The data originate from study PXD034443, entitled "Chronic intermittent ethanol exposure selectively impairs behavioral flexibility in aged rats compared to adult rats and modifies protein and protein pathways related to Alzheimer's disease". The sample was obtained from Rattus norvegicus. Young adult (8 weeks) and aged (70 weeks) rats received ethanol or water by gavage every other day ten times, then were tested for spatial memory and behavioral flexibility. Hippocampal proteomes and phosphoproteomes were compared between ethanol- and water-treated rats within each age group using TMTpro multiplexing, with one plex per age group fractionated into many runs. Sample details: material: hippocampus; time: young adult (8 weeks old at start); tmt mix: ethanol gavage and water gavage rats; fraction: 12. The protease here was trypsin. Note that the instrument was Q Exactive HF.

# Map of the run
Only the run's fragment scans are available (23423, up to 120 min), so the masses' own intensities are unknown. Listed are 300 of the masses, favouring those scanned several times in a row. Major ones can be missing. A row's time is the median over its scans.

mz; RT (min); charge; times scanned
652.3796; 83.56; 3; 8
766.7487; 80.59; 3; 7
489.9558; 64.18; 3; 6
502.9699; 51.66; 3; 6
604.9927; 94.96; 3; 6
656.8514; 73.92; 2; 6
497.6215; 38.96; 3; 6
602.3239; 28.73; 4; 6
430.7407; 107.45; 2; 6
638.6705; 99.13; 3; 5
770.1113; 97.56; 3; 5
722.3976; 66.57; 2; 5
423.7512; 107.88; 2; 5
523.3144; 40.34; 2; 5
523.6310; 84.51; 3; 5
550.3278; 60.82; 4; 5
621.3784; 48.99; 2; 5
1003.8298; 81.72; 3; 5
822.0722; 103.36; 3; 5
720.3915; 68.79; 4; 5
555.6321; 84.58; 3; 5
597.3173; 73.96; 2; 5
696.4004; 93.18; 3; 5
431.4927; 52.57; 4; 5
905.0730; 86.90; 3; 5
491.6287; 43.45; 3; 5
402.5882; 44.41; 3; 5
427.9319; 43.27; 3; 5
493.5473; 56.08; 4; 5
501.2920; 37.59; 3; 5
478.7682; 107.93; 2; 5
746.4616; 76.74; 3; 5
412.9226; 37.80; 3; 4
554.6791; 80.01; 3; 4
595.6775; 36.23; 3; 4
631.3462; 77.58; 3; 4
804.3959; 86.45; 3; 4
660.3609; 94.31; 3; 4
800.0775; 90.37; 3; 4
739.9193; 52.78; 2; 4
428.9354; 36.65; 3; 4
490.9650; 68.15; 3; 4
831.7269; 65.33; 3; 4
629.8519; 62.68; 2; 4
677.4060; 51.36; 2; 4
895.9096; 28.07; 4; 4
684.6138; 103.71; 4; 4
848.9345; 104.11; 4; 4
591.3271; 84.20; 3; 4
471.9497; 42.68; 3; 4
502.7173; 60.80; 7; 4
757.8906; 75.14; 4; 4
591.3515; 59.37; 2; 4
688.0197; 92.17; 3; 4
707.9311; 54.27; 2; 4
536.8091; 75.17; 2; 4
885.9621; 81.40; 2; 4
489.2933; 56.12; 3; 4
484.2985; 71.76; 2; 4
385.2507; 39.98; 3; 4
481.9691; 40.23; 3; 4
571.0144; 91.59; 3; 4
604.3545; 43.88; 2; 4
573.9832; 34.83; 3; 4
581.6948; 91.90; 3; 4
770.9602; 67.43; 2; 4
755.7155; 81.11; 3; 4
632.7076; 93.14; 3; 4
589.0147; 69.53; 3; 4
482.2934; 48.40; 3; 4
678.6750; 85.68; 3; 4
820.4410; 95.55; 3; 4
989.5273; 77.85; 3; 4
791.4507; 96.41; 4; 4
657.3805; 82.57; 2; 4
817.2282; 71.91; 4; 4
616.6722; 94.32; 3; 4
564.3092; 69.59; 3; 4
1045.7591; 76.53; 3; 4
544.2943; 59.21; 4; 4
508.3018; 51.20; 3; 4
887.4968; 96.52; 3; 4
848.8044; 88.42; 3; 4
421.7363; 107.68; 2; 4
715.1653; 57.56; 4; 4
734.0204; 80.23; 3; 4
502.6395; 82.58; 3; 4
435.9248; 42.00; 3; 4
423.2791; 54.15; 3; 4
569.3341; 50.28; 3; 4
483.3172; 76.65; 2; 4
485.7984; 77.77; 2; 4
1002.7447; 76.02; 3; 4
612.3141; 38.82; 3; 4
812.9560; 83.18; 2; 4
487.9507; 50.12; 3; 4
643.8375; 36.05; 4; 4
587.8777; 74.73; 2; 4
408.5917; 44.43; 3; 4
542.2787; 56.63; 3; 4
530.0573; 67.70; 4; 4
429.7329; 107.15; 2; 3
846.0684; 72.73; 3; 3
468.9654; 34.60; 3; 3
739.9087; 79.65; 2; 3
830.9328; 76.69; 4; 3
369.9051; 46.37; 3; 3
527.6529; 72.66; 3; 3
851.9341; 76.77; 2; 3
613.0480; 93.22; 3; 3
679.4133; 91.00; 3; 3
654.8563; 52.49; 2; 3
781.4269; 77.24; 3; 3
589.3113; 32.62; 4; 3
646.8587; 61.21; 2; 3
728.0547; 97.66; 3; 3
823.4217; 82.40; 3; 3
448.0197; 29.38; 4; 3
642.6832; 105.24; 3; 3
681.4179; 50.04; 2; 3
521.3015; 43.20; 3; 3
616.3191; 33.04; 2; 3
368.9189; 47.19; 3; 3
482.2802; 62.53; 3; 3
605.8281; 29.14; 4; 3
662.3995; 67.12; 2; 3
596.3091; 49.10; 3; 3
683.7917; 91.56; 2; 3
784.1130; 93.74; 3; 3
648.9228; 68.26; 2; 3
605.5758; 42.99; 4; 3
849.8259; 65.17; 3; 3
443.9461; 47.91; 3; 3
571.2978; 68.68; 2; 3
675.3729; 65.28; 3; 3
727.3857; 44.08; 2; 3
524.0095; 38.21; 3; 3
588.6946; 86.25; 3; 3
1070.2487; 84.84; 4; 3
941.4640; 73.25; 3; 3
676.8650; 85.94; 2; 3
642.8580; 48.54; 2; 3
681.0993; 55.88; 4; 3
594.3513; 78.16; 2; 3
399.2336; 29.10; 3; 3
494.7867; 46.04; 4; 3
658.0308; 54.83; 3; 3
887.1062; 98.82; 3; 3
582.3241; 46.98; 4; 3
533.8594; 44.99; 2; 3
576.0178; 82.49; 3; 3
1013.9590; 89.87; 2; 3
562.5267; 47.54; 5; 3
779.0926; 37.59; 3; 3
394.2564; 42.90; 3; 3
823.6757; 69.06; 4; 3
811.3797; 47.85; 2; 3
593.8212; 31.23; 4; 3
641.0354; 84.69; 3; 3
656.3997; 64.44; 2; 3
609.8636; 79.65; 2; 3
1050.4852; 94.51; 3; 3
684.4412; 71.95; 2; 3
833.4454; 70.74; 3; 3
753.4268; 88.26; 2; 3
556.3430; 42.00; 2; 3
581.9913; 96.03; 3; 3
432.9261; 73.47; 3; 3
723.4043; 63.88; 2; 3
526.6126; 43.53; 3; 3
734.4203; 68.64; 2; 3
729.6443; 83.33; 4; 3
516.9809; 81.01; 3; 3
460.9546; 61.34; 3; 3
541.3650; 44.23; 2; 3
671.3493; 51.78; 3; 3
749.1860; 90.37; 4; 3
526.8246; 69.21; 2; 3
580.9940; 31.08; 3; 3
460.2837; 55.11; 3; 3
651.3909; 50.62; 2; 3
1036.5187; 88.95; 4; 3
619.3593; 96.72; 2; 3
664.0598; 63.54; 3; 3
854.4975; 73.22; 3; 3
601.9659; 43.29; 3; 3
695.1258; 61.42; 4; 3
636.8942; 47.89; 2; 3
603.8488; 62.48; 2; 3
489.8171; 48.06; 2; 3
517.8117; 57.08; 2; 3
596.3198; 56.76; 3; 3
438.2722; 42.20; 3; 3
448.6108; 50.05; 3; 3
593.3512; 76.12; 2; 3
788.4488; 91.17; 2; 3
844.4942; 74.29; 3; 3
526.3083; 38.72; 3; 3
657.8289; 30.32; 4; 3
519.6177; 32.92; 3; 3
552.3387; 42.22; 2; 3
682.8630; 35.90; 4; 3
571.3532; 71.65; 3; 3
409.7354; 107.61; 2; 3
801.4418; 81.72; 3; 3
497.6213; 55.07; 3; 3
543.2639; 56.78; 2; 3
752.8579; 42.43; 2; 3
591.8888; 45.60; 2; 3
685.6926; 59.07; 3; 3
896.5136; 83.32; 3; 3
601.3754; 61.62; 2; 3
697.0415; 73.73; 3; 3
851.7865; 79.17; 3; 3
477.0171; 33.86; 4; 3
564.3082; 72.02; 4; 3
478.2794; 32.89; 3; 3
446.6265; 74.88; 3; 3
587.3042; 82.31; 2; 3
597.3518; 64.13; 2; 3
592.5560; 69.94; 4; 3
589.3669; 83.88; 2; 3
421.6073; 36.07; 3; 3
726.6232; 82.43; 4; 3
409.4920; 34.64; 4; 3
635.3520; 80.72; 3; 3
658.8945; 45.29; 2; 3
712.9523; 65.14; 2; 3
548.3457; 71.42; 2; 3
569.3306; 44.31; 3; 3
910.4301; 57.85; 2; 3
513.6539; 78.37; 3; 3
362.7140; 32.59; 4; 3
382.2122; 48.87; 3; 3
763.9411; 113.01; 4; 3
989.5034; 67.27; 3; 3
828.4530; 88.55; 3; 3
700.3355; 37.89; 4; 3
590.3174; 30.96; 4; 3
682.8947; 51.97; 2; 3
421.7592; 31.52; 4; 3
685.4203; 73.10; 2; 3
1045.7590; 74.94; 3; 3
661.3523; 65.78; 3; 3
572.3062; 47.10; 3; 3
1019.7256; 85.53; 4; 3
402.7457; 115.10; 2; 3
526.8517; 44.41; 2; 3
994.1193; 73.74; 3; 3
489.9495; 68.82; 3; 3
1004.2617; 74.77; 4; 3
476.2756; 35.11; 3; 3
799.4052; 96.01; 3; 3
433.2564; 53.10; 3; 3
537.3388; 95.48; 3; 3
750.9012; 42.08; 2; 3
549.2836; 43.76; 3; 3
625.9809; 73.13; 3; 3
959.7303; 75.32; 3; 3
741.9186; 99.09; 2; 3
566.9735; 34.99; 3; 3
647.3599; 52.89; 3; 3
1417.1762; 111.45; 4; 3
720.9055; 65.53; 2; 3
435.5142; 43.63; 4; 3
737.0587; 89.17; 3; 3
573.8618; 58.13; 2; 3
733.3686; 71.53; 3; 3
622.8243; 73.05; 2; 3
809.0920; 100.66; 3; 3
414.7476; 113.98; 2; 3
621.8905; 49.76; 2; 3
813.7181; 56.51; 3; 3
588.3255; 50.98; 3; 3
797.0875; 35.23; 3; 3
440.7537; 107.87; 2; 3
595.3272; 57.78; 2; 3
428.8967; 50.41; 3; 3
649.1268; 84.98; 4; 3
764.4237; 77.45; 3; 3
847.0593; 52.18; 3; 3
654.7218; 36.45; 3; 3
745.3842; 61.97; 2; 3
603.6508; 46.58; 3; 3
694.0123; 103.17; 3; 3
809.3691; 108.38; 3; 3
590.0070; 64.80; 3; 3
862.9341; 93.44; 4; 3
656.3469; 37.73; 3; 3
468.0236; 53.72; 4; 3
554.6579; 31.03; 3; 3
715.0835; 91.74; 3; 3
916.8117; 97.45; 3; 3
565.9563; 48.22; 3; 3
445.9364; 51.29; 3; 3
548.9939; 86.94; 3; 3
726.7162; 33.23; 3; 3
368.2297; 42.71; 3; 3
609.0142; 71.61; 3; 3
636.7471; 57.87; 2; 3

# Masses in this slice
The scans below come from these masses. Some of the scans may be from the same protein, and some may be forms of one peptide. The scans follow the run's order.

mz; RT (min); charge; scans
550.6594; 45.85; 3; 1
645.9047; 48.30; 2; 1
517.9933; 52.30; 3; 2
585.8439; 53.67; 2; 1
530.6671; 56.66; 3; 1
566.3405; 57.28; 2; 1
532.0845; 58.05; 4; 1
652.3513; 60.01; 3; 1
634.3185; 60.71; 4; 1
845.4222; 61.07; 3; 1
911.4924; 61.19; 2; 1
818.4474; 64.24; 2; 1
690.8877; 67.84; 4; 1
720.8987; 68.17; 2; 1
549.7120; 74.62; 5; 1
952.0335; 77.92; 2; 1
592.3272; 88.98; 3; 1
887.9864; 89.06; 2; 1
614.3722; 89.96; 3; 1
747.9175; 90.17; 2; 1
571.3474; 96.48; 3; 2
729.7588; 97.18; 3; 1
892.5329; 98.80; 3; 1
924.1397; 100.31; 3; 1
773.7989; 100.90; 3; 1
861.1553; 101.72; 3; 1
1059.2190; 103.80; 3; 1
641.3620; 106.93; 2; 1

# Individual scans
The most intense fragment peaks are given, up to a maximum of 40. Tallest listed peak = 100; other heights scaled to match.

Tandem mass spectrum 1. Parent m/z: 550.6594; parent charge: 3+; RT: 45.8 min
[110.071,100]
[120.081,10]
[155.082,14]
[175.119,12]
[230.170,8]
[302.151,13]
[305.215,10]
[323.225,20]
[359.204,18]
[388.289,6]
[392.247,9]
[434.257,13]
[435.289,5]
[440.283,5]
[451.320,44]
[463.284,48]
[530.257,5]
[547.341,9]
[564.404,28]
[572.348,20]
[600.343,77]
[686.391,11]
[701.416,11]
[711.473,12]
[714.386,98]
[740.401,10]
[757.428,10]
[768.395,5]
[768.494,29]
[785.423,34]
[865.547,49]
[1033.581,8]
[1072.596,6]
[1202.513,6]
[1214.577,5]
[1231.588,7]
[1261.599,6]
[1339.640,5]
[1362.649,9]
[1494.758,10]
Ions assigned: 110.071 [Imm-H], 120.081 [Imm-F], 155.082 [internal PG], 302.151 [internal PGF], 305.215 [tag ion], 392.247 [b1+], 435.289 [a2+], 451.320 [y1+], 463.284 [b2+], 564.404 [y2+], 572.348 [a3+], 600.343 [b3+], 686.391 [a4+], 711.473 [y3+], 714.386 [b4+], 757.428 [a5+], 768.395 [b5-NH3+], 768.494 [y4+], 785.423 [b5+], 865.547 [y5+]
Candidates:
#1 (tmtpro)-SAHNAPGFLK(tmtpro) [near certain, 99%]

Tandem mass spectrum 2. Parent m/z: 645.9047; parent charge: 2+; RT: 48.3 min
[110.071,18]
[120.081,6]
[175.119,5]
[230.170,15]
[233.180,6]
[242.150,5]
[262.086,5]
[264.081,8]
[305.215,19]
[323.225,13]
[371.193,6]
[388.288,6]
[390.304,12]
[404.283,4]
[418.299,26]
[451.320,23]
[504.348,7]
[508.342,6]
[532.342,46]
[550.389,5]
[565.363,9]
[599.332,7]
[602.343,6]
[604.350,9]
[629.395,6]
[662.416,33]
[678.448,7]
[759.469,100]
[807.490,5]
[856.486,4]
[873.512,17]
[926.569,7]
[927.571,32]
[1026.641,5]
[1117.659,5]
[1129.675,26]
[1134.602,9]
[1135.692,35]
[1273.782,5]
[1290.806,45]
Ions assigned: 305.215 [tag ion], 390.304 [a1+], 418.299 [b1+], 451.320 [y1+], 504.348 [a2+], 508.342 [y2+], 532.342 [b2+], 565.363 [y3+], 629.395 [b3+], 662.416 [y4+], 759.469 [y5+], 856.486 [y6-NH3+], 873.512 [y6+], 1290.806 [precursor+]
Candidates:
#1 (tmtpro)-LNPPGGK(tmtpro) [near certain, 99%]

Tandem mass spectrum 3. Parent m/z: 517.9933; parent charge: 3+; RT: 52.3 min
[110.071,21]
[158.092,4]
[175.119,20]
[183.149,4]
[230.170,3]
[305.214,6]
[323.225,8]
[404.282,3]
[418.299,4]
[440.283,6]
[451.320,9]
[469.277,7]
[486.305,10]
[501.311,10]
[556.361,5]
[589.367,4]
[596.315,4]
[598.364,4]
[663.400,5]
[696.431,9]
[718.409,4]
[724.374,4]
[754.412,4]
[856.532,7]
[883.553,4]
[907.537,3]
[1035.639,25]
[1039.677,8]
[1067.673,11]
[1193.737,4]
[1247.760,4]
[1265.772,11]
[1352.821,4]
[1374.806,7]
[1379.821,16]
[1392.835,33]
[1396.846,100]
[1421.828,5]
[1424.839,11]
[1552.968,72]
Ions assigned: 158.092 [y1-NH3+], 175.119 [y1+], 305.214 [tag ion], 469.277 [y4-NH3+], 486.305 [y4+], 501.311 [b2-NH3+], 598.364 [b3-NH3+], 696.431 [y6+], 856.532 [b5+], 1247.760 [b9-NH3+]
Candidates:
#1 (tmtpro)-GRPLQPIPTLR [very likely, 90%]

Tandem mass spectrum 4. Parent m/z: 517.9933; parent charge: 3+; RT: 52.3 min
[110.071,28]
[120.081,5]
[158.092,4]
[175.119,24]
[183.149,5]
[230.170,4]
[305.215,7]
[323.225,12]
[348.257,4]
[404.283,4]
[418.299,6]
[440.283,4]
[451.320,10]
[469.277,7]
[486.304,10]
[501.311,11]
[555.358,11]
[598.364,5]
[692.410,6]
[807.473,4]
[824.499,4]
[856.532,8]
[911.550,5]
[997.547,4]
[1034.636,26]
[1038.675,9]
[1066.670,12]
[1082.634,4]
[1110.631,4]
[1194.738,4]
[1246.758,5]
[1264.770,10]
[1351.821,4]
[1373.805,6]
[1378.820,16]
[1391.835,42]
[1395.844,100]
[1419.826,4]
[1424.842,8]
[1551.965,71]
The same precursor as scan 3 and at about the same time. Shared peaks include that scan's b5+, y1+ and y4+.
Ions assigned: 158.092 [y1-NH3+], 175.119 [y1+], 305.215 [tag ion], 469.277 [y4-NH3+], 486.304 [y4+], 501.311 [b2-NH3+], 598.364 [b3-NH3+], 807.473 [y7-NH3+], 824.499 [y7+], 856.532 [b5+], 1034.636 [y9+], 1038.675 [a7+], 1066.670 [b7+], 1246.758 [b9-H2O+], 1264.770 [b9+], 1551.965 [precursor+]
Candidates:
#1 (tmtpro)-GRPLQPIPTLR [near certain, 99%]

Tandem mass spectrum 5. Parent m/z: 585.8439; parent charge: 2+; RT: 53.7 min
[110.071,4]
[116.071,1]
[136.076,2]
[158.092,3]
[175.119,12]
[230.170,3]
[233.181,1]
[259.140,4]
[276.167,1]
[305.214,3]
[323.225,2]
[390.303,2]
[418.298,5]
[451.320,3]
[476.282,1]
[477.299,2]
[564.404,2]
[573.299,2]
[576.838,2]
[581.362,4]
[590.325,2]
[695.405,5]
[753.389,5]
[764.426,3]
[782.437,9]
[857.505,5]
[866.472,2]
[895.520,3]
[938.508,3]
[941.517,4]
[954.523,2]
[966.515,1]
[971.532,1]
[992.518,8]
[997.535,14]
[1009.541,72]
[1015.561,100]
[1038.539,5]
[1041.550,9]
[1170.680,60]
Ions assigned: 136.076 [Imm-Y], 158.092 [y1-NH3+], 175.119 [y1+], 259.140 [y2-NH3+], 276.167 [y2+], 305.214 [tag ion], 390.303 [a1+], 418.298 [b1+], 476.282 [y4+], 573.299 [y5-NH3+], 576.838 [precursor-H2O++], 581.362 [b2+], 590.325 [y5+], 695.405 [b3+], 753.389 [y6+], 764.426 [b4-H2O+], 782.437 [b4+], 895.520 [b5+], 1170.680 [precursor+]
Candidates:
#1 (tmtpro)-LYNSLTR [near certain, 99%]

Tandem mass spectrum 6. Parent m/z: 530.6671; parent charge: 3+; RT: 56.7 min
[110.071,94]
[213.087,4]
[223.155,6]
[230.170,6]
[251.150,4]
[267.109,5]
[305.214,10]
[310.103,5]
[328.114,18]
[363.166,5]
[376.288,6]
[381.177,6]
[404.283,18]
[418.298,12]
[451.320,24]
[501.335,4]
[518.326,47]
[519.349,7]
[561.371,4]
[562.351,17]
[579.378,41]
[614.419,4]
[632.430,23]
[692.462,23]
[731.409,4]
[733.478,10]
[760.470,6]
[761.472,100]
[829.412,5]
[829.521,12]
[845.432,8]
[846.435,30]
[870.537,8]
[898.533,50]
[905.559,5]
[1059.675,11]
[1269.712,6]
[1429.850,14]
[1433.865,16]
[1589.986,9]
Ions assigned: 110.071 [Imm-H], 223.155 [internal HI-CO], 251.150 [internal HI], 267.109 [internal EH], 305.214 [tag ion], 418.298 [b1+], 451.320 [y1+], 501.335 [b2-H2O+], 519.349 [b2+], 561.371 [y2-H2O+], 562.351 [y2-NH3+], 579.378 [y2+], 614.419 [b3-H2O+], 632.430 [b3+], 692.462 [y3+], 733.478 [a4+], 761.472 [b4+], 829.521 [y4+], 870.537 [a5+], 898.533 [b5+], 1589.986 [precursor+]
Candidates:
#1 (tmtpro)-LTLEHIQK(tmtpro) [near certain, 99%]

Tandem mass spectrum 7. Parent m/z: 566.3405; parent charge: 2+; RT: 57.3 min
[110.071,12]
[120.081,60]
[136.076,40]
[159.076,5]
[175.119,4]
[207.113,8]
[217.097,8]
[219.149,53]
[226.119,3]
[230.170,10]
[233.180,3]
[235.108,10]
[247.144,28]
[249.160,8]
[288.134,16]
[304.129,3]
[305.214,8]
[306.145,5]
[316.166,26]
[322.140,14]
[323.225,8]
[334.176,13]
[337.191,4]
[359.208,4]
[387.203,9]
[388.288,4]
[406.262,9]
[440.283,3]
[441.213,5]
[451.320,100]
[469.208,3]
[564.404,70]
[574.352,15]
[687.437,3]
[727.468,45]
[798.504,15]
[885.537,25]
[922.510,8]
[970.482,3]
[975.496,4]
Ions assigned: 120.081 [Imm-F], 136.076 [Imm-Y], 159.076 [internal SA], 207.113 [internal FS-CO], 217.097 [internal FS-H2O], 219.149 [a2+], 235.108 [internal FS], 247.144 [b2+], 288.134 [internal FSA-H2O], 304.129 [internal SAY-H2O], 305.214 [tag ion], 306.145 [internal FSA], 316.166 [b3-H2O+], 322.140 [internal SAY], 334.176 [b3+], 387.203 [b4-H2O+], 451.320 [y1+], 469.208 [internal FSAY], 564.404 [y2+], 727.468 [y3+], 798.504 [y4+], 885.537 [y5+]
Candidates:
#1 VFSAYIK(tmtpro) [near certain, 98%]

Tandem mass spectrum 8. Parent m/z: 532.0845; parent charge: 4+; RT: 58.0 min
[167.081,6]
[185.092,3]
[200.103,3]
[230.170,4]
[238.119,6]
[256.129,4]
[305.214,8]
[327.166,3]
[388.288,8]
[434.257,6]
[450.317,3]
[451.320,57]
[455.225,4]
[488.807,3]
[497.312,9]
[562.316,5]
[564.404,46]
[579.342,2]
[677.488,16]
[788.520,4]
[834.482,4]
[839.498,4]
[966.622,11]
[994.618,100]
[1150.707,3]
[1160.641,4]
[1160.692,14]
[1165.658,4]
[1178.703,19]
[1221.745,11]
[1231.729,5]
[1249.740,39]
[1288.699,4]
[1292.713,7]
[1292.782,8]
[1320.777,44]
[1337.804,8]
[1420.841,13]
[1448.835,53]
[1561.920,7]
Ions assigned: 167.081 [internal PS-H2O], 185.092 [internal PS], 200.103 [internal AQ], 238.119 [internal PSA-H2O], 256.129 [internal PSA], 305.214 [tag ion], 327.166 [internal PSAA], 434.257 [b1+], 451.320 [y1+], 455.225 [internal PSAAQ], 488.807 [b3-H2O++], 562.316 [b2+], 564.404 [y2+], 677.488 [y3+], 788.520 [y4-NH3+], 966.622 [a3+], 994.618 [b3+], 1150.707 [a5+], 1160.692 [b5-H2O+], 1178.703 [b5+], 1221.745 [a6+], 1231.729 [b6-H2O+], 1249.740 [b6+], 1292.782 [a7+], 1320.777 [b7+], 1420.841 [a8+], 1448.835 [b8+], 1561.920 [b9+]
Candidates:
#1 (tmtpro)-EQK(tmtpro)PSAAQLLK(tmtpro) [near certain, 99%]

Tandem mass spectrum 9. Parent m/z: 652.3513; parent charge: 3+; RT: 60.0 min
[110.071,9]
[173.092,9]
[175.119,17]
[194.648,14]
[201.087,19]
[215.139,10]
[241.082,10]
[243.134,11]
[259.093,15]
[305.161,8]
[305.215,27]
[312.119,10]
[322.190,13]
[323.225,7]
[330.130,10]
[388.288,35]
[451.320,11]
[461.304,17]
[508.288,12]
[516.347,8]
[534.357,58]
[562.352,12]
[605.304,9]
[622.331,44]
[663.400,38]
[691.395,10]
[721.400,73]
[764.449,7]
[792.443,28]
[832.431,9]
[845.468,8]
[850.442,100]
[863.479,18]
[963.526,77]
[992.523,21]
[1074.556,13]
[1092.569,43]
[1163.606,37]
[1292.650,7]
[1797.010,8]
Ions assigned: 173.092 [internal EA-CO], 175.119 [y1+], 201.087 [internal EA], 215.139 [internal EL-CO], 241.082 [internal EE-H2O], 243.134 [internal EL], 259.093 [internal EE], 305.161 [y2-NH3+], 305.215 [tag ion], 312.119 [internal EEA-H2O], 322.190 [y2+], 330.130 [internal EEA], 508.288 [y4+], 516.347 [b2-H2O+], 534.357 [b2+], 562.352 [internal K(tmtpro)E], 605.304 [y5-NH3+], 622.331 [y5+], 663.400 [b3+], 691.395 [internal K(tmtpro)EE], 721.400 [y6+], 764.449 [a4+], 792.443 [b4+], 832.431 [y7-H2O+], 845.468 [b5-H2O+], 850.442 [y7+], 863.479 [b5+], 963.526 [y8+], 992.523 [b6+], 1074.556 [y9-H2O+], 1092.569 [y9+], 1163.606 [y10+], 1292.650 [y11+]
Candidates:
#1 TK(tmtpro)EEAELEVNSVFR [near certain, 99%]

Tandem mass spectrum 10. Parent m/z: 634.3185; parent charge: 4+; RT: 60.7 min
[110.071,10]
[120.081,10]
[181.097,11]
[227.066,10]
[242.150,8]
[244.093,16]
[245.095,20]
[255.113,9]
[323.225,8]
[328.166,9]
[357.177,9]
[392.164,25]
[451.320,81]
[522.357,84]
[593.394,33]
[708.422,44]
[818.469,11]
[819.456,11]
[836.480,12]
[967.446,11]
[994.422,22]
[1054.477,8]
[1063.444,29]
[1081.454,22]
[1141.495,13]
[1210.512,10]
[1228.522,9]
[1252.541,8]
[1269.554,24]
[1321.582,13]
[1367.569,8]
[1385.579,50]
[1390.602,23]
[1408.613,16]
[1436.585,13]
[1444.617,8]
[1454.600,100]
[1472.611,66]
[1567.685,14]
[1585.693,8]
Ions assigned: 110.071 [Imm-H], 120.081 [Imm-F], 181.097 [b2-CH4SO+], 242.150 [internal LQ], 244.093 [internal QD], 245.095 [b2+], 328.166 [b3-CH4SO+], 357.177 [internal LQD], 392.164 [b3+], 451.320 [y1+], 522.357 [y2+], 593.394 [y3+], 708.422 [y4+], 818.469 [y5-H2O+], 819.456 [y5-NH3+], 836.480 [y5+], 967.446 [b9+], 1054.477 [b10+], 1252.541 [b12-H2O+], 1321.582 [b13-CH4SO+], 1367.569 [b13-H2O+], 1385.579 [b13+], 1408.613 [b14-CH4SO+], 1444.617 [a14+], 1454.600 [b14-H2O+], 1472.611 [b14+], 1567.685 [b15-H2O+], 1585.693 [b15+]
Candidates:
#1 M(ox)PFPVNHGASSEDSLLQDAAK(tmtpro) [very likely, 85%]
#2 MP(ox)FPVNHGASSEDSLLQDAAK(tmtpro) [long shot, 15%]

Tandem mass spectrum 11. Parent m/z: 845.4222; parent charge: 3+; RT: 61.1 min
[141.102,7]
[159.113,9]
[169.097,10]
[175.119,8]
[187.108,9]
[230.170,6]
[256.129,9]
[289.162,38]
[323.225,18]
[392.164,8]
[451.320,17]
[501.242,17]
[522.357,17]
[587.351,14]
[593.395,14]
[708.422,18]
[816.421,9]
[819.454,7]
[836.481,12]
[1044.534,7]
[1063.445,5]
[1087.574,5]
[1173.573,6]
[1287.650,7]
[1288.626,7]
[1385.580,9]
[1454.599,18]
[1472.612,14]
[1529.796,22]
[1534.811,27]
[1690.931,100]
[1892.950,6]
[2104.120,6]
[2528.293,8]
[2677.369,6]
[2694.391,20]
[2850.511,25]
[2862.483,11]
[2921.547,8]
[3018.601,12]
Same neutral mass as scan 10, at another charge and at about the same time. Recurring here: that scan's b3+, b13+, b14+, y1+, y2+, y3+, y4+ and y5+.
Ions assigned: 392.164 [b3+], 451.320 [y1+], 522.357 [y2+], 593.395 [y3+], 708.422 [y4+], 819.454 [y5-NH3+], 836.481 [y5+], 1385.580 [b13+], 1454.599 [b14-H2O+], 1472.612 [b14+]
Candidates:
#1 M(ox)PFPVNHGASSEDSLLQDAAK(tmtpro) [likely, 80%]
#2 MP(ox)FPVNHGASSEDSLLQDAAK(tmtpro) [long shot, 10%]

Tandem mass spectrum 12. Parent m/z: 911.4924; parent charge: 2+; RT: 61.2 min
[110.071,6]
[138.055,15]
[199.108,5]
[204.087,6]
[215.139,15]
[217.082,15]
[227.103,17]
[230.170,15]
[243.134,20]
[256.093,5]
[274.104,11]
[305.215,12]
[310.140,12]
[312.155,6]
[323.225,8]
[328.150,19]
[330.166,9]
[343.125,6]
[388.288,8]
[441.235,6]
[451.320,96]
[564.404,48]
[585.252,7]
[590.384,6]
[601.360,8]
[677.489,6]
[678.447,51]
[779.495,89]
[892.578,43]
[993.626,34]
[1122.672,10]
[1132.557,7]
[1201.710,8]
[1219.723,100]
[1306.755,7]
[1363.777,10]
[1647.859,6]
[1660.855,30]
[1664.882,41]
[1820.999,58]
Ions assigned: 199.108 [internal PE-CO], 215.139 [a2+], 217.082 [internal ES], 227.103 [internal PE], 243.134 [b2+], 256.093 [internal SEG-H2O], 274.104 [internal SEG], 305.215 [tag ion], 310.140 [internal PET-H2O], 312.155 [b3-H2O+], 328.150 [internal PET], 330.166 [b3+], 441.235 [internal PETL], 451.320 [y1+], 564.404 [y2+], 585.252 [b6-H2O+], 601.360 [y8-H2O++], 678.447 [y3+], 779.495 [y4+], 892.578 [y5+], 993.626 [y6+], 1122.672 [y7+], 1201.710 [y8-H2O+], 1219.723 [y8+], 1306.755 [y9+], 1363.777 [y10+]
Candidates:
#1 LESEGSPETLTNLK(tmtpro) [near certain, 99%]

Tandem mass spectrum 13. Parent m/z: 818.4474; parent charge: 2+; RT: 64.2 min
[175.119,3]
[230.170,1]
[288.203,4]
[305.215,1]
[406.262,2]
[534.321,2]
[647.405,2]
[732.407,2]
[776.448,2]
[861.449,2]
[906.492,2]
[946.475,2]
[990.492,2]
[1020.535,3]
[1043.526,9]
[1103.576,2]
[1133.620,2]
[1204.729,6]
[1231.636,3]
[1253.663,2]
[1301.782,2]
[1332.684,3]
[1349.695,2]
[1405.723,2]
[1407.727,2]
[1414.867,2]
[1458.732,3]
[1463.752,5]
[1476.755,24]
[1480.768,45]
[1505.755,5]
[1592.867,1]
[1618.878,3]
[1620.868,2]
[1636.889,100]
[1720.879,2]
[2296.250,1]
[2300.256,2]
Ions assigned: 175.119 [y1+], 288.203 [y2+], 305.215 [tag ion], 406.262 [b1+], 534.321 [b2+], 647.405 [b3+], 776.448 [b4+]
Candidates:
#1 (tmtpro)-TQLEENISELR [very likely, 90%]

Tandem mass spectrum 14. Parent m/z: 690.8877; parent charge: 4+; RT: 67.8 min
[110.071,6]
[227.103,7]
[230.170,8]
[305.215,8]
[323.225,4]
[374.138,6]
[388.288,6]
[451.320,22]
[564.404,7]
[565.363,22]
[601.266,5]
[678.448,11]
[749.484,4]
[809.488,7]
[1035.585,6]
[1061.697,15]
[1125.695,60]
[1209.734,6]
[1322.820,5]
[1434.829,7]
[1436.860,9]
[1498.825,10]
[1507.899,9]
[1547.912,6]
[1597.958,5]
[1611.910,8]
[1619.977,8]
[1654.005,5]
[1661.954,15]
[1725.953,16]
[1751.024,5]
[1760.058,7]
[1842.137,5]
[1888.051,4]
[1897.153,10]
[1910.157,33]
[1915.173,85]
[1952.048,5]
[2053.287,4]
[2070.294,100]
Ions assigned: 305.215 [tag ion], 374.138 [internal PM(ox)E], 451.320 [y1+], 565.363 [y2+], 601.266 [internal PM(ox)EIN], 678.448 [y3+], 809.488 [y4+], 1035.585 [y6+], 1061.697 [b4-CH4SO+], 1125.695 [b4+], 1434.829 [b7-CH4SO+], 1498.825 [b7+], 1547.912 [b8-CH4SO+], 1611.910 [b8+], 1661.954 [b9-CH4SO+], 1725.953 [b9+], 1888.051 [b11-CH4SO+], 1952.048 [b11+]
Candidates:
#1 (tmtpro)-M(ox)QLK(tmtpro)PM(ox)EINPEMLNK(tmtpro) [near certain, 99%]
Probable second peptide in the scan: (tmtpro)-ITK(tmtpro)EELNALK(tmtpro), 3+, precursor 691.10. Ions: 564.404 [y2+], 749.484 [y4+], 1209.734 [b5+], 1322.820 [b6+], 1436.860 [b7+], 1507.899 [b8+], 1654.005 [y9+]

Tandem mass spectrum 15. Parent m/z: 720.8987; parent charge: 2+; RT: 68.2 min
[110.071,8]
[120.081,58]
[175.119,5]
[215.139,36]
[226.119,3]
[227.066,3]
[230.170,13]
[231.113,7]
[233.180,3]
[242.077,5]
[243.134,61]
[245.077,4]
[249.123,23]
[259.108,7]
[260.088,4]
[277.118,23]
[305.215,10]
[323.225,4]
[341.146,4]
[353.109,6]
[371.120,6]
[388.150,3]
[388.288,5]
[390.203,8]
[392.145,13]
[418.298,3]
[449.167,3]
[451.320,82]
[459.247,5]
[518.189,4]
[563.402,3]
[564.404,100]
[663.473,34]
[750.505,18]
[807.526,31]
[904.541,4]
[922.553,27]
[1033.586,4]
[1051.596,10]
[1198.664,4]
Ions assigned: 120.081 [Imm-F], 215.139 [a2+], 227.066 [internal ED-H2O], 242.077 [internal DGS-H2O], 243.134 [b2+], 245.077 [internal ED], 249.123 [internal EF-CO], 259.108 [internal EF-H2O], 260.088 [internal DGS], 277.118 [internal EF], 305.215 [tag ion], 390.203 [b3+], 392.145 [internal FED], 449.167 [internal FEDG], 451.320 [y1+], 564.404 [y2+], 663.473 [y3+], 750.505 [y4+], 807.526 [y5+], 904.541 [y6-H2O+], 922.553 [y6+], 1033.586 [y7-H2O+], 1051.596 [y7+], 1198.664 [y8+]
Candidates:
#1 LEFEDGSVLK(tmtpro) [near certain, 99%]

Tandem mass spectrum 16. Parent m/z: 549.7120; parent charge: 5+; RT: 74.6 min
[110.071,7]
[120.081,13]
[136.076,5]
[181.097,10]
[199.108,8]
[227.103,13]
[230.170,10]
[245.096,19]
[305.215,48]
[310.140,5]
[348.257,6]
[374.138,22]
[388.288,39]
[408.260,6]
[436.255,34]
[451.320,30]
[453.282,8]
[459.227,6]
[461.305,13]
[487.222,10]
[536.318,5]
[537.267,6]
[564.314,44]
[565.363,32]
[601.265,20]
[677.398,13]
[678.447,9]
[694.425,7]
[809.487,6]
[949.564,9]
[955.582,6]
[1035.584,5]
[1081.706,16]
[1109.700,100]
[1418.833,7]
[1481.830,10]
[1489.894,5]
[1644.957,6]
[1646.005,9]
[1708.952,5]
Relative to scan 14, the neutral mass is about 16.00 Da lighter. Recurring here: scan 14's y1+, y2+, y3+, y4+ and y6+. Shifted by that mass: scan 14's b4+ to 1109.700.
Ions assigned: 199.108 [internal PE-CO], 227.103 [internal PE], 245.096 [internal PM(ox)], 305.215 [tag ion], 374.138 [internal PM(ox)E], 408.260 [a1+], 436.255 [b1+], 451.320 [y1+], 487.222 [internal PM(ox)EI], 536.318 [a2+], 564.314 [b2+], 565.363 [y2+], 601.265 [internal PM(ox)EIN], 677.398 [b3+], 678.447 [y3+], 809.487 [y4+], 1035.584 [y6+], 1081.706 [a4+], 1109.700 [b4+], 1418.833 [b7-CH4SO+]
Candidates:
#1 (tmtpro)-MQLK(tmtpro)PM(ox)EINPEMLNK(tmtpro) [near certain, 99%]

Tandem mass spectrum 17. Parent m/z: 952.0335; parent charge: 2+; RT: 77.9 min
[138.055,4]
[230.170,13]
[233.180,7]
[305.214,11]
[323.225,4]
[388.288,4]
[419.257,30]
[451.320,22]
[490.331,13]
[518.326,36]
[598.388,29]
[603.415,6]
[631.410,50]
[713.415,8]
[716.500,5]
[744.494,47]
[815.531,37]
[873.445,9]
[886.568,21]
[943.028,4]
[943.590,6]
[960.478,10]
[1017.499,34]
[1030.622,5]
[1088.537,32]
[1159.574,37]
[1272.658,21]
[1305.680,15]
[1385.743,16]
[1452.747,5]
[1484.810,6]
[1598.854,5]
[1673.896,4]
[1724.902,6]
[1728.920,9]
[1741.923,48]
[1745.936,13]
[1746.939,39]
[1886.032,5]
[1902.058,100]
Ions assigned: 305.214 [tag ion], 419.257 [b1+], 451.320 [y1+], 490.331 [a2+], 518.326 [b2+], 598.388 [y2+], 603.415 [a3+], 631.410 [b3+], 713.415 [y3+], 716.500 [a4+], 744.494 [b4+], 815.531 [b5+], 873.445 [y4+], 886.568 [b6+], 943.028 [precursor-H2O++], 943.590 [b7+], 960.478 [y5+], 1017.499 [y6+], 1030.622 [b8+], 1088.537 [y7+], 1159.574 [y8+], 1272.658 [y9+], 1305.680 [b10+], 1385.743 [y10+], 1452.747 [b11+], 1484.810 [y11+]
Candidates:
#1 (tmtpro)-NVLLAAGSC(cam)DFK(tmtpro) [near certain, 99%]

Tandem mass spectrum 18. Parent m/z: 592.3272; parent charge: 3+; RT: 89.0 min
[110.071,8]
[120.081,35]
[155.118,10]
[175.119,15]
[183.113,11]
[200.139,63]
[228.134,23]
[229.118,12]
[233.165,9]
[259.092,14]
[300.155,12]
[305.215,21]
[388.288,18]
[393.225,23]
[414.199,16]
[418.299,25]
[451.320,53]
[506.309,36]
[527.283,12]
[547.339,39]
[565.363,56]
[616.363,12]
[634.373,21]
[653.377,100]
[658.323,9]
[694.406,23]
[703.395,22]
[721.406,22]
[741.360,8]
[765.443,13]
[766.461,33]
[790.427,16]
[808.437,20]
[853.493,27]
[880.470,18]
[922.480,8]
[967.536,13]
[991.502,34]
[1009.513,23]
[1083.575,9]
Ions assigned: 120.081 [Imm-F], 175.119 [y1+], 305.215 [tag ion], 393.225 [y3+], 418.299 [b1+], 506.309 [y4+], 547.339 [b2+], 616.363 [b3-H2O+], 634.373 [b3+], 653.377 [y5+], 703.395 [b4-H2O+], 721.406 [b4+], 766.461 [y6+], 790.427 [b5-H2O+], 808.437 [b5+], 853.493 [y7+], 922.480 [b6+], 967.536 [y8+], 991.502 [b7-H2O+], 1009.513 [b7+]
Candidates:
#1 (tmtpro)-IESSSNSLFLAFR [near certain, 99%]

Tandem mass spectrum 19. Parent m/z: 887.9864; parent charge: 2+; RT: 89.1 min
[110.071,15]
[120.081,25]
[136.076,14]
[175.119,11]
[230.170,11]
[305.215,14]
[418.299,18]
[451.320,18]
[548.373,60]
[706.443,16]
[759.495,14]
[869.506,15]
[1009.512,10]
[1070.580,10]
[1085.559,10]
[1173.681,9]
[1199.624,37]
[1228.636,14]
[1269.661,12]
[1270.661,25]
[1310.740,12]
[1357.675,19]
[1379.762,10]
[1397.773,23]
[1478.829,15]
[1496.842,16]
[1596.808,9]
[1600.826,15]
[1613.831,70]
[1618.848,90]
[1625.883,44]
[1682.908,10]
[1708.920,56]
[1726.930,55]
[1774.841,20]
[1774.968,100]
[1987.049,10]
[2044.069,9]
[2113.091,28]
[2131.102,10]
Same neutral mass as scan 18, at another charge and at about the same time. The peaks in common include scan 18's b1+, b7+ and y1+.
Ions assigned: 120.081 [Imm-F], 175.119 [y1+], 305.215 [tag ion], 418.299 [b1+], 1009.512 [b7+], 1228.636 [y11+], 1269.661 [b9+], 1357.675 [y12+], 1774.968 [precursor+]
Candidates:
#1 (tmtpro)-IESSSNSLFLAFR [very likely, 90%]

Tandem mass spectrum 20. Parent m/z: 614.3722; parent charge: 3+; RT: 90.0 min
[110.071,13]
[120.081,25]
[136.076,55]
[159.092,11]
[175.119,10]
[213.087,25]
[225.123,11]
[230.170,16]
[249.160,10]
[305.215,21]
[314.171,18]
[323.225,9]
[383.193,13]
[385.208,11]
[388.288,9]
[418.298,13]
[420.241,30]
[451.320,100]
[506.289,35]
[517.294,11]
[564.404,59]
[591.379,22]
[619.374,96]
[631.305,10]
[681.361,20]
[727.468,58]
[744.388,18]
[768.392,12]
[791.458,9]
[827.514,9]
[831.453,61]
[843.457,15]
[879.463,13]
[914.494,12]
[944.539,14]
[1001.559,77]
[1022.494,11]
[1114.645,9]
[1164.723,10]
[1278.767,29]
Ions assigned: 136.076 [Imm-Y], 213.087 [internal PD], 305.215 [tag ion], 383.193 [internal PDLG], 451.320 [y1+], 506.289 [b2+], 564.404 [y2+], 591.379 [a3+], 619.374 [b3+], 727.468 [y3+], 831.453 [b5+], 944.539 [b6+], 1001.559 [b7+], 1114.645 [b8+]
Candidates:
#1 (tmtpro)-SNIPDLGIYLK(tmtpro) [near certain, 99%]

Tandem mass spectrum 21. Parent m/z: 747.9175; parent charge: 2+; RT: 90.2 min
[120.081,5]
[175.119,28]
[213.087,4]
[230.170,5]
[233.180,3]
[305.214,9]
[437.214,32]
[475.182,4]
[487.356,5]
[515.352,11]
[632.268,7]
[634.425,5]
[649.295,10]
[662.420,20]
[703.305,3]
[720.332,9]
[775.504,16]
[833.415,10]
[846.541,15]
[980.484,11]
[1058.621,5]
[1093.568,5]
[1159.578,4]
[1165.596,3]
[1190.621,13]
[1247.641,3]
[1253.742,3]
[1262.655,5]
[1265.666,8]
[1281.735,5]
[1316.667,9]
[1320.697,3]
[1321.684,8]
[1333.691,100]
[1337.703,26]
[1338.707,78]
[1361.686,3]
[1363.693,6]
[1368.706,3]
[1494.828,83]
Ions assigned: 120.081 [Imm-F], 175.119 [y1+], 305.214 [tag ion], 437.214 [y3+], 475.182 [internal PDFD], 487.356 [a2+], 515.352 [b2+], 632.268 [y5-NH3+], 634.425 [a3+], 649.295 [y5+], 662.420 [b3+], 703.305 [y6-NH3+], 720.332 [y6+], 775.504 [b4+], 833.415 [y7+], 846.541 [b5+], 980.484 [y8+], 1058.621 [b7+], 1093.568 [y9+], 1494.828 [precursor+]
Candidates:
#1 (tmtpro)-PLFLAPDFDR [near certain, 99%]

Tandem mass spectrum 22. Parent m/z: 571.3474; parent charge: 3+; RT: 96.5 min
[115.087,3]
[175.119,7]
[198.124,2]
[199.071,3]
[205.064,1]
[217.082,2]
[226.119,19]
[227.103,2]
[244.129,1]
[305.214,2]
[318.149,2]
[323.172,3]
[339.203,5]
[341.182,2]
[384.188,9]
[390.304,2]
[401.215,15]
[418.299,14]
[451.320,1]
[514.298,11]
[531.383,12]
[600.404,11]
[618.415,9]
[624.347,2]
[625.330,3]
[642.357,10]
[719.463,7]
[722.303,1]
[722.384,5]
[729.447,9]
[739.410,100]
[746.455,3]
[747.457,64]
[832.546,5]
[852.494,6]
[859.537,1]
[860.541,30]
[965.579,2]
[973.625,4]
Ions assigned: 175.119 [y1+], 198.124 [internal PQ-CO], 199.071 [internal SE-H2O], 217.082 [internal SE], 226.119 [internal PQ], 227.103 [internal PE], 305.214 [tag ion], 339.203 [internal LPQ], 384.188 [y3-NH3+], 390.304 [a1+], 401.215 [y3+], 418.299 [b1+], 514.298 [y4+], 531.383 [b2+], 600.404 [b3-H2O+], 618.415 [b3+], 624.347 [y5-H2O+], 625.330 [y5-NH3+], 642.357 [y5+], 719.463 [a4+], 722.384 [y6-NH3+], 729.447 [b4-H2O+], 739.410 [y6+], 747.457 [b4+], 832.546 [a5+], 852.494 [y7+], 860.541 [b5+], 965.579 [y8+], 973.625 [b6+]
Candidates:
#1 (tmtpro)-LISELLPQIPER [near certain, 99%]

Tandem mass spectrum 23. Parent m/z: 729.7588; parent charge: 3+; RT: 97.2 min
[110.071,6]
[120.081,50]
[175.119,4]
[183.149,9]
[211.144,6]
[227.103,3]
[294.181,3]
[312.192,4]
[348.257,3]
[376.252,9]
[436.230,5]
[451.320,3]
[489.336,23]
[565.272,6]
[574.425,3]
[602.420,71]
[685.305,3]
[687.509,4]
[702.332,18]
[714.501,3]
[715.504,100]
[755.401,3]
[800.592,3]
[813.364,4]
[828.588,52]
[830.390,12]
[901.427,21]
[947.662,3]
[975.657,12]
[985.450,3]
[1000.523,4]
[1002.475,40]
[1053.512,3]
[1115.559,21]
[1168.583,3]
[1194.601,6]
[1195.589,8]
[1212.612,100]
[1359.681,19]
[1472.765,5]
Ions assigned: 110.071 [Imm-H], 120.081 [Imm-F], 175.119 [y1+], 183.149 [internal PL-CO], 211.144 [internal PL], 294.181 [internal PLT-H2O], 312.192 [internal PLT], 348.257 [a1+], 376.252 [b1+], 436.230 [y3+], 489.336 [b2+], 565.272 [y4+], 574.425 [a3+], 602.420 [b3+], 685.305 [y5-NH3+], 687.509 [a4+], 702.332 [y5+], 715.504 [b4+], 800.592 [a5+], 813.364 [y6-NH3+], 828.588 [b5+], 830.390 [y6+], 901.427 [y7+], 947.662 [a6+], 975.657 [b6+], 985.450 [y8-NH3+], 1002.475 [y8+], 1115.559 [y9+], 1194.601 [y10-H2O+], 1195.589 [y10-NH3+], 1212.612 [y10+], 1359.681 [y11+], 1472.765 [y12+]
Candidates:
#1 (tmtpro)-ALLLLFPLTAQHENFR [near certain, 99%]

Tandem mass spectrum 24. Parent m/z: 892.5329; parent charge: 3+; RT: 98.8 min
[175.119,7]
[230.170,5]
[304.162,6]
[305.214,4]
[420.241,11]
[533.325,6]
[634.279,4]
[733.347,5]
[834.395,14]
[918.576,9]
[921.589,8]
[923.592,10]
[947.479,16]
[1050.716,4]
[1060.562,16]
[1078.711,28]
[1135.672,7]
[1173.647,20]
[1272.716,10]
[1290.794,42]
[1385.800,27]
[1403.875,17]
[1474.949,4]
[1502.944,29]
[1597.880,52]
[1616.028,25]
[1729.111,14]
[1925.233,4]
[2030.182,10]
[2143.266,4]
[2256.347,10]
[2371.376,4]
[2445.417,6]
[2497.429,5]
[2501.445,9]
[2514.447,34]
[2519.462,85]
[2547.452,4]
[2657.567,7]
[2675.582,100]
Ions assigned: 175.119 [y1+], 304.162 [y2+], 305.214 [tag ion], 420.241 [b1+], 533.325 [b2+], 634.279 [y5+], 733.347 [y6+], 834.395 [y7+], 947.479 [y8+], 1050.716 [a4+], 1060.562 [y9+], 1078.711 [b4+], 1173.647 [y10+], 1272.716 [y11+], 1290.794 [b6+], 1385.800 [y12+], 1403.875 [b7+], 1474.949 [a8+], 1502.944 [b8+], 1597.880 [y14+], 1616.028 [b9+], 1729.111 [b10+], 1925.233 [b12-H2O+], 2030.182 [y15+], 2143.266 [y16+], 2256.347 [y17+], 2675.582 [precursor+]
Candidates:
#1 (tmtpro)-DLLK(tmtpro)PDLVLLLTVNSEER [near certain, 99%]

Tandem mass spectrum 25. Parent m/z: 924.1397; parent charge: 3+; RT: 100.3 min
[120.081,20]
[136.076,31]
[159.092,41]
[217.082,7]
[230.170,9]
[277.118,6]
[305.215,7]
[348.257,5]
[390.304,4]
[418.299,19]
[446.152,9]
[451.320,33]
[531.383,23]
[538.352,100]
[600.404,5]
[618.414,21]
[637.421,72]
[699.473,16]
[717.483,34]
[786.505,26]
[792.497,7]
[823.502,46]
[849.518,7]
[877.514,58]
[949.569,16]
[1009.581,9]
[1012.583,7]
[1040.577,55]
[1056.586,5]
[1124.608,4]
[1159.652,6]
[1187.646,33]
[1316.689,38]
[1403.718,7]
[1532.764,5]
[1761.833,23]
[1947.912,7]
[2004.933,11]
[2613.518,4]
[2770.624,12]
Ions assigned: 120.081 [Imm-F], 136.076 [Imm-Y], 159.092 [Imm-W], 217.082 [internal ES], 277.118 [internal FE], 305.215 [tag ion], 390.304 [a1+], 418.299 [b1+], 446.152 [internal SEND], 451.320 [y1+], 531.383 [b2+], 538.352 [y2+], 600.404 [b3-H2O+], 618.414 [b3+], 637.421 [y3+], 699.473 [b4-H2O+], 717.483 [b4+], 823.502 [y4+], 849.518 [a5+], 877.514 [b5+], 1009.581 [y5+], 1012.583 [a6+], 1040.577 [b6+], 1124.608 [y6+], 1159.652 [a7+], 1187.646 [b7+], 1316.689 [b8+], 1403.718 [b9+], 1532.764 [b10+], 1761.833 [b12+], 1947.912 [b13+]
Candidates:
#1 (tmtpro)-LISVC(cam)YFESENDWWVSK(tmtpro) [near certain, 99%]

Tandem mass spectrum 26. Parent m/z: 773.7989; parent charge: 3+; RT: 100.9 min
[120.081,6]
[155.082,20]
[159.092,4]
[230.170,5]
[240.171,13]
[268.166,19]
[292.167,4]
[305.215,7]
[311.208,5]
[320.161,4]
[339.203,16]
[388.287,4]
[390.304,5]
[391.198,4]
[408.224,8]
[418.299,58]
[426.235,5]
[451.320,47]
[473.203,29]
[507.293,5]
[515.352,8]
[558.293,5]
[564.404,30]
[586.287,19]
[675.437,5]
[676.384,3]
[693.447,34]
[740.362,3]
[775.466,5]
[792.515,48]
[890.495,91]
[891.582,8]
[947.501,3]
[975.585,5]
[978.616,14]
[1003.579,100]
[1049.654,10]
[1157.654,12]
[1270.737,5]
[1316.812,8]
Ions assigned: 155.082 [internal PG], 268.166 [internal IPG], 305.215 [tag ion], 339.203 [internal PGIA], 390.304 [a1+], 418.299 [b1+], 426.235 [internal PGIAS], 451.320 [y1+], 473.203 [internal PPYD], 515.352 [b2+], 564.404 [y2+], 586.287 [internal PPYDI], 675.437 [y3-H2O+], 693.447 [y3+], 775.466 [b4+], 792.515 [y4+], 890.495 [b5+], 891.582 [y5+], 975.585 [a6+], 978.616 [y6+], 1003.579 [b6+], 1049.654 [y7+], 1157.654 [b8+], 1270.737 [b9+], 1316.812 [y10+]
Candidates:
#1 (tmtpro)-LPPYDIPGIASVVELK(tmtpro) [near certain, 99%]

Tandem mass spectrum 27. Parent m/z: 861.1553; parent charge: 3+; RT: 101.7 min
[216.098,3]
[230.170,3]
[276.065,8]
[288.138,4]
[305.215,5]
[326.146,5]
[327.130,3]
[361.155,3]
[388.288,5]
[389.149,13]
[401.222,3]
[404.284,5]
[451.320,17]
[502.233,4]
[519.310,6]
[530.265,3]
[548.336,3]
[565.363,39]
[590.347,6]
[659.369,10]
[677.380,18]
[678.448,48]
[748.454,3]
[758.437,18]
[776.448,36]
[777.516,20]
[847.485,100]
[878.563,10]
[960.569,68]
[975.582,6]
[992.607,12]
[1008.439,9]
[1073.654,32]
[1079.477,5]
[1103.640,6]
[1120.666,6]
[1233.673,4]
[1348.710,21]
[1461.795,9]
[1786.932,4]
Ions assigned: 216.098 [internal NT], 276.065 [internal C(cam)D], 305.215 [tag ion], 389.149 [internal LC(cam)D], 404.284 [b1+], 451.320 [y1+], 502.233 [internal LLC(cam)D], 519.310 [b2+], 548.336 [y2-NH3+], 565.363 [y2+], 590.347 [b3+], 659.369 [b4-H2O+], 677.380 [b4+], 678.448 [y3+], 748.454 [a5+], 758.437 [b5-H2O+], 776.448 [b5+], 777.516 [y4+], 847.485 [b6+], 878.563 [y5+], 960.569 [b7+], 975.582 [y6-NH3+], 992.607 [y6+], 1073.654 [b8+], 1103.640 [y7-NH3+], 1120.666 [y7+], 1233.673 [b9+], 1348.710 [b10+], 1461.795 [b11+], 1786.932 [b14-H2O+]
Candidates:
#1 (tmtpro)-VDASVALLC(cam)DIQNTVINK(tmtpro) [near certain, 99%]

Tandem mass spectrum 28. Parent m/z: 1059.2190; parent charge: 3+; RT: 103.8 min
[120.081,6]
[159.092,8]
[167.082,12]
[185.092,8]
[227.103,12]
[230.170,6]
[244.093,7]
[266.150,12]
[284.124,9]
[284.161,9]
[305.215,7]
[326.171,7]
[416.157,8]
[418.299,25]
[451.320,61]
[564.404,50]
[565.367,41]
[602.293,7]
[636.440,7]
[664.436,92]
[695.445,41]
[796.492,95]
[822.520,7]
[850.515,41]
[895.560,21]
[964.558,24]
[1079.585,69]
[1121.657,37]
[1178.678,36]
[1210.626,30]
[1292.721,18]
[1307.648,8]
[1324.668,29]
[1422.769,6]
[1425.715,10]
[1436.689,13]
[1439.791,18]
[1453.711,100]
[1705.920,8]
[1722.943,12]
Ions assigned: 120.081 [Imm-F], 159.092 [Imm-W], 167.082 [internal PS-H2O], 185.092 [internal PS], 227.103 [internal EP], 244.093 [internal NE], 266.150 [internal PSV-H2O], 284.124 [internal GPE], 284.161 [internal PSV], 305.215 [tag ion], 326.171 [internal PEV], 416.157 [internal WND], 418.299 [b1+], 451.320 [y1+], 564.404 [y2+], 565.367 [b2+], 602.293 [internal PSVFNG], 636.440 [a3+], 664.436 [b3+], 695.445 [y3+], 796.492 [y4+], 822.520 [a4+], 850.515 [b4+], 895.560 [y5+], 964.558 [b5+], 1079.585 [b6+], 1121.657 [y7+], 1178.678 [y8+], 1210.626 [b7+], 1292.721 [y9+], 1307.648 [b8-NH3+], 1324.668 [b8+], 1422.769 [y10-NH3+], 1425.715 [a9+], 1436.689 [b9-NH3+], 1439.791 [y10+], 1453.711 [b9+], 1705.920 [y13-NH3+], 1722.943 [y13+]
Candidates:
#1 (tmtpro)-LFVWNDMNEPSVFNGPEVTMLK(tmtpro) [near certain, 99%]

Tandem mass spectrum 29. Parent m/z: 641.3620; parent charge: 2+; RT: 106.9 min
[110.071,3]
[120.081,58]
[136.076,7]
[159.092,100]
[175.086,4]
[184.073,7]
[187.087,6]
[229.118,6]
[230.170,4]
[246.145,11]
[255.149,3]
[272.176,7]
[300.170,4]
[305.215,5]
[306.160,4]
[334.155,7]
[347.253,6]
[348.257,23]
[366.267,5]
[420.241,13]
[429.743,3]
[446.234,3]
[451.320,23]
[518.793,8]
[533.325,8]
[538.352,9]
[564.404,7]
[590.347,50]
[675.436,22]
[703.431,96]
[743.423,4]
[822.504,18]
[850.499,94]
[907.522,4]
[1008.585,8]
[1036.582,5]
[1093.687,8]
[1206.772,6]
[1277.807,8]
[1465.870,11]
Ions assigned: 120.081 [Imm-F], 159.092 [Imm-W], 229.118 [y2-NH3+], 246.145 [y2+], 272.176 [internal WL-CO], 300.170 [internal WL], 305.215 [tag ion], 306.160 [internal FW-CO], 334.155 [internal FW], 420.241 [b1+], 533.325 [b2+], 590.347 [b3+], 675.436 [a4+], 703.431 [b4+], 822.504 [a5+], 850.499 [b5+], 1008.585 [a6+], 1036.582 [b6+]
Candidates:
#1 (tmtpro)-DLGIFWLN [near certain, 99%]

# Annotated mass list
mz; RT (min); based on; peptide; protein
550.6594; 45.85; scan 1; (tmtpro)-SAHNAPGFLK(tmtpro); Sorbs2
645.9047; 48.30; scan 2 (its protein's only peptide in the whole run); (tmtpro)-LNPPGGK(tmtpro); Jpt2 (rests on one peptide)
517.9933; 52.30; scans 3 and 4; (tmtpro)-GRPLQPIPTLR; Cacna1c
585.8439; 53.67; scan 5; (tmtpro)-LYNSLTR; Cars1
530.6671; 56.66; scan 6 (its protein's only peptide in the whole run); (tmtpro)-LTLEHIQK(tmtpro); Brsk2 (rests on one peptide)
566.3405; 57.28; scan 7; VFSAYIK(tmtpro); Arpc1a
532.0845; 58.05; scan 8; (tmtpro)-EQK(tmtpro)PSAAQLLK(tmtpro); Cars1
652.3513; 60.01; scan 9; TK(tmtpro)EEAELEVNSVFR; Cmpk2
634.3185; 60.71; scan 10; M(ox)PFPVNHGASSEDSLLQDAAK(tmtpro) (site uncertain); Uchl1
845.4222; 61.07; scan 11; M(ox)PFPVNHGASSEDSLLQDAAK(tmtpro) (site uncertain); Uchl1
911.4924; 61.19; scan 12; LESEGSPETLTNLK(tmtpro); Hacd3
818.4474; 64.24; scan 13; (tmtpro)-TQLEENISELR; Apoo
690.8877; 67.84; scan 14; (tmtpro)-M(ox)QLK(tmtpro)PM(ox)EINPEMLNK(tmtpro); Uchl1
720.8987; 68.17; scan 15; LEFEDGSVLK(tmtpro); Uchl1
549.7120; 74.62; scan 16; (tmtpro)-MQLK(tmtpro)PM(ox)EINPEMLNK(tmtpro); Uchl1
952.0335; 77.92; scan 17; (tmtpro)-NVLLAAGSC(cam)DFK(tmtpro); Arpc1a (or a close relative)
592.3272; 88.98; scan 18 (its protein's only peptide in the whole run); (tmtpro)-IESSSNSLFLAFR; Csmd2 (rests on one peptide)
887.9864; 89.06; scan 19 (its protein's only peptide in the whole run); (tmtpro)-IESSSNSLFLAFR; Csmd2 (rests on one peptide)
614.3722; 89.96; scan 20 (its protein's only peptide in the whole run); (tmtpro)-SNIPDLGIYLK(tmtpro); Cblb (rests on one peptide)
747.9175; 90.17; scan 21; (tmtpro)-PLFLAPDFDR; Hacd3
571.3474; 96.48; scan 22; (tmtpro)-LISELLPQIPER; a variant or close relative of Sorbs2
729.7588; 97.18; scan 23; (tmtpro)-ALLLLFPLTAQHENFR; Uchl1
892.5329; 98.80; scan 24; (tmtpro)-DLLK(tmtpro)PDLVLLLTVNSEER; Cmpk2
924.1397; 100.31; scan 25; (tmtpro)-LISVC(cam)YFESENDWWVSK(tmtpro); Arpc1a
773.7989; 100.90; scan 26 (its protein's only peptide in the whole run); (tmtpro)-LPPYDIPGIASVVELK(tmtpro); Nup160 (rests on one peptide)
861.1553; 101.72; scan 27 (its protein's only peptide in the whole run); (tmtpro)-VDASVALLC(cam)DIQNTVINK(tmtpro); Acadsb (rests on one peptide)
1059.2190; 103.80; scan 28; (tmtpro)-LFVWNDMNEPSVFNGPEVTMLK(tmtpro); Ganab
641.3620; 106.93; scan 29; (tmtpro)-DLGIFWLN; Ganab

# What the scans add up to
- Scans 1 and 22: 2 peptides of Sorbin and SH3 domain-containing protein 2 (Sorbs2, O35413) or of its close relatives.
- Scans 5 and 8: 2 peptides of Cysteine--tRNA ligase, cytoplasmic (Cars1, A6HYC6). These scans cover residues 114-120 and 200-210 of its 831 residues.
- Scans 7, 17 and 25: 3 peptides of Actin-related protein 2/3 complex subunit 1A (Arpc1a, Q99PD4). These scans cover residues 119-135, 154-165 and 168-174 of its 370 residues. 1 of the peptides could also come from a close relative.
- Scans 9 and 24: 2 peptides of UMP-CMP kinase 2, mitochondrial (Cmpk2, D3ZC63). These scans cover residues 365-382 and 394-407 of its 447 residues.
- Scans 10, 11, 14, 15, 16 and 23: 4 peptides of Ubiquitin carboxyl-terminal hydrolase isozyme L1 (Uchl1, Q00981). These scans cover residues 1-15, 48-63, 106-115 and 179-199 of its 223 residues.
- Scans 12 and 21: 2 peptides of Very-long-chain (3R)-3-hydroxyacyl-CoA dehydratase (Hacd3, A6J5D7). These scans cover residues 100-109 and 133-146 of its 362 residues.
- Scans 28 and 29: 2 peptides of Glucosidase II alpha subunit (Ganab, D3ZAN3). These scans cover residues 332-339 and 559-580 of its 966 residues.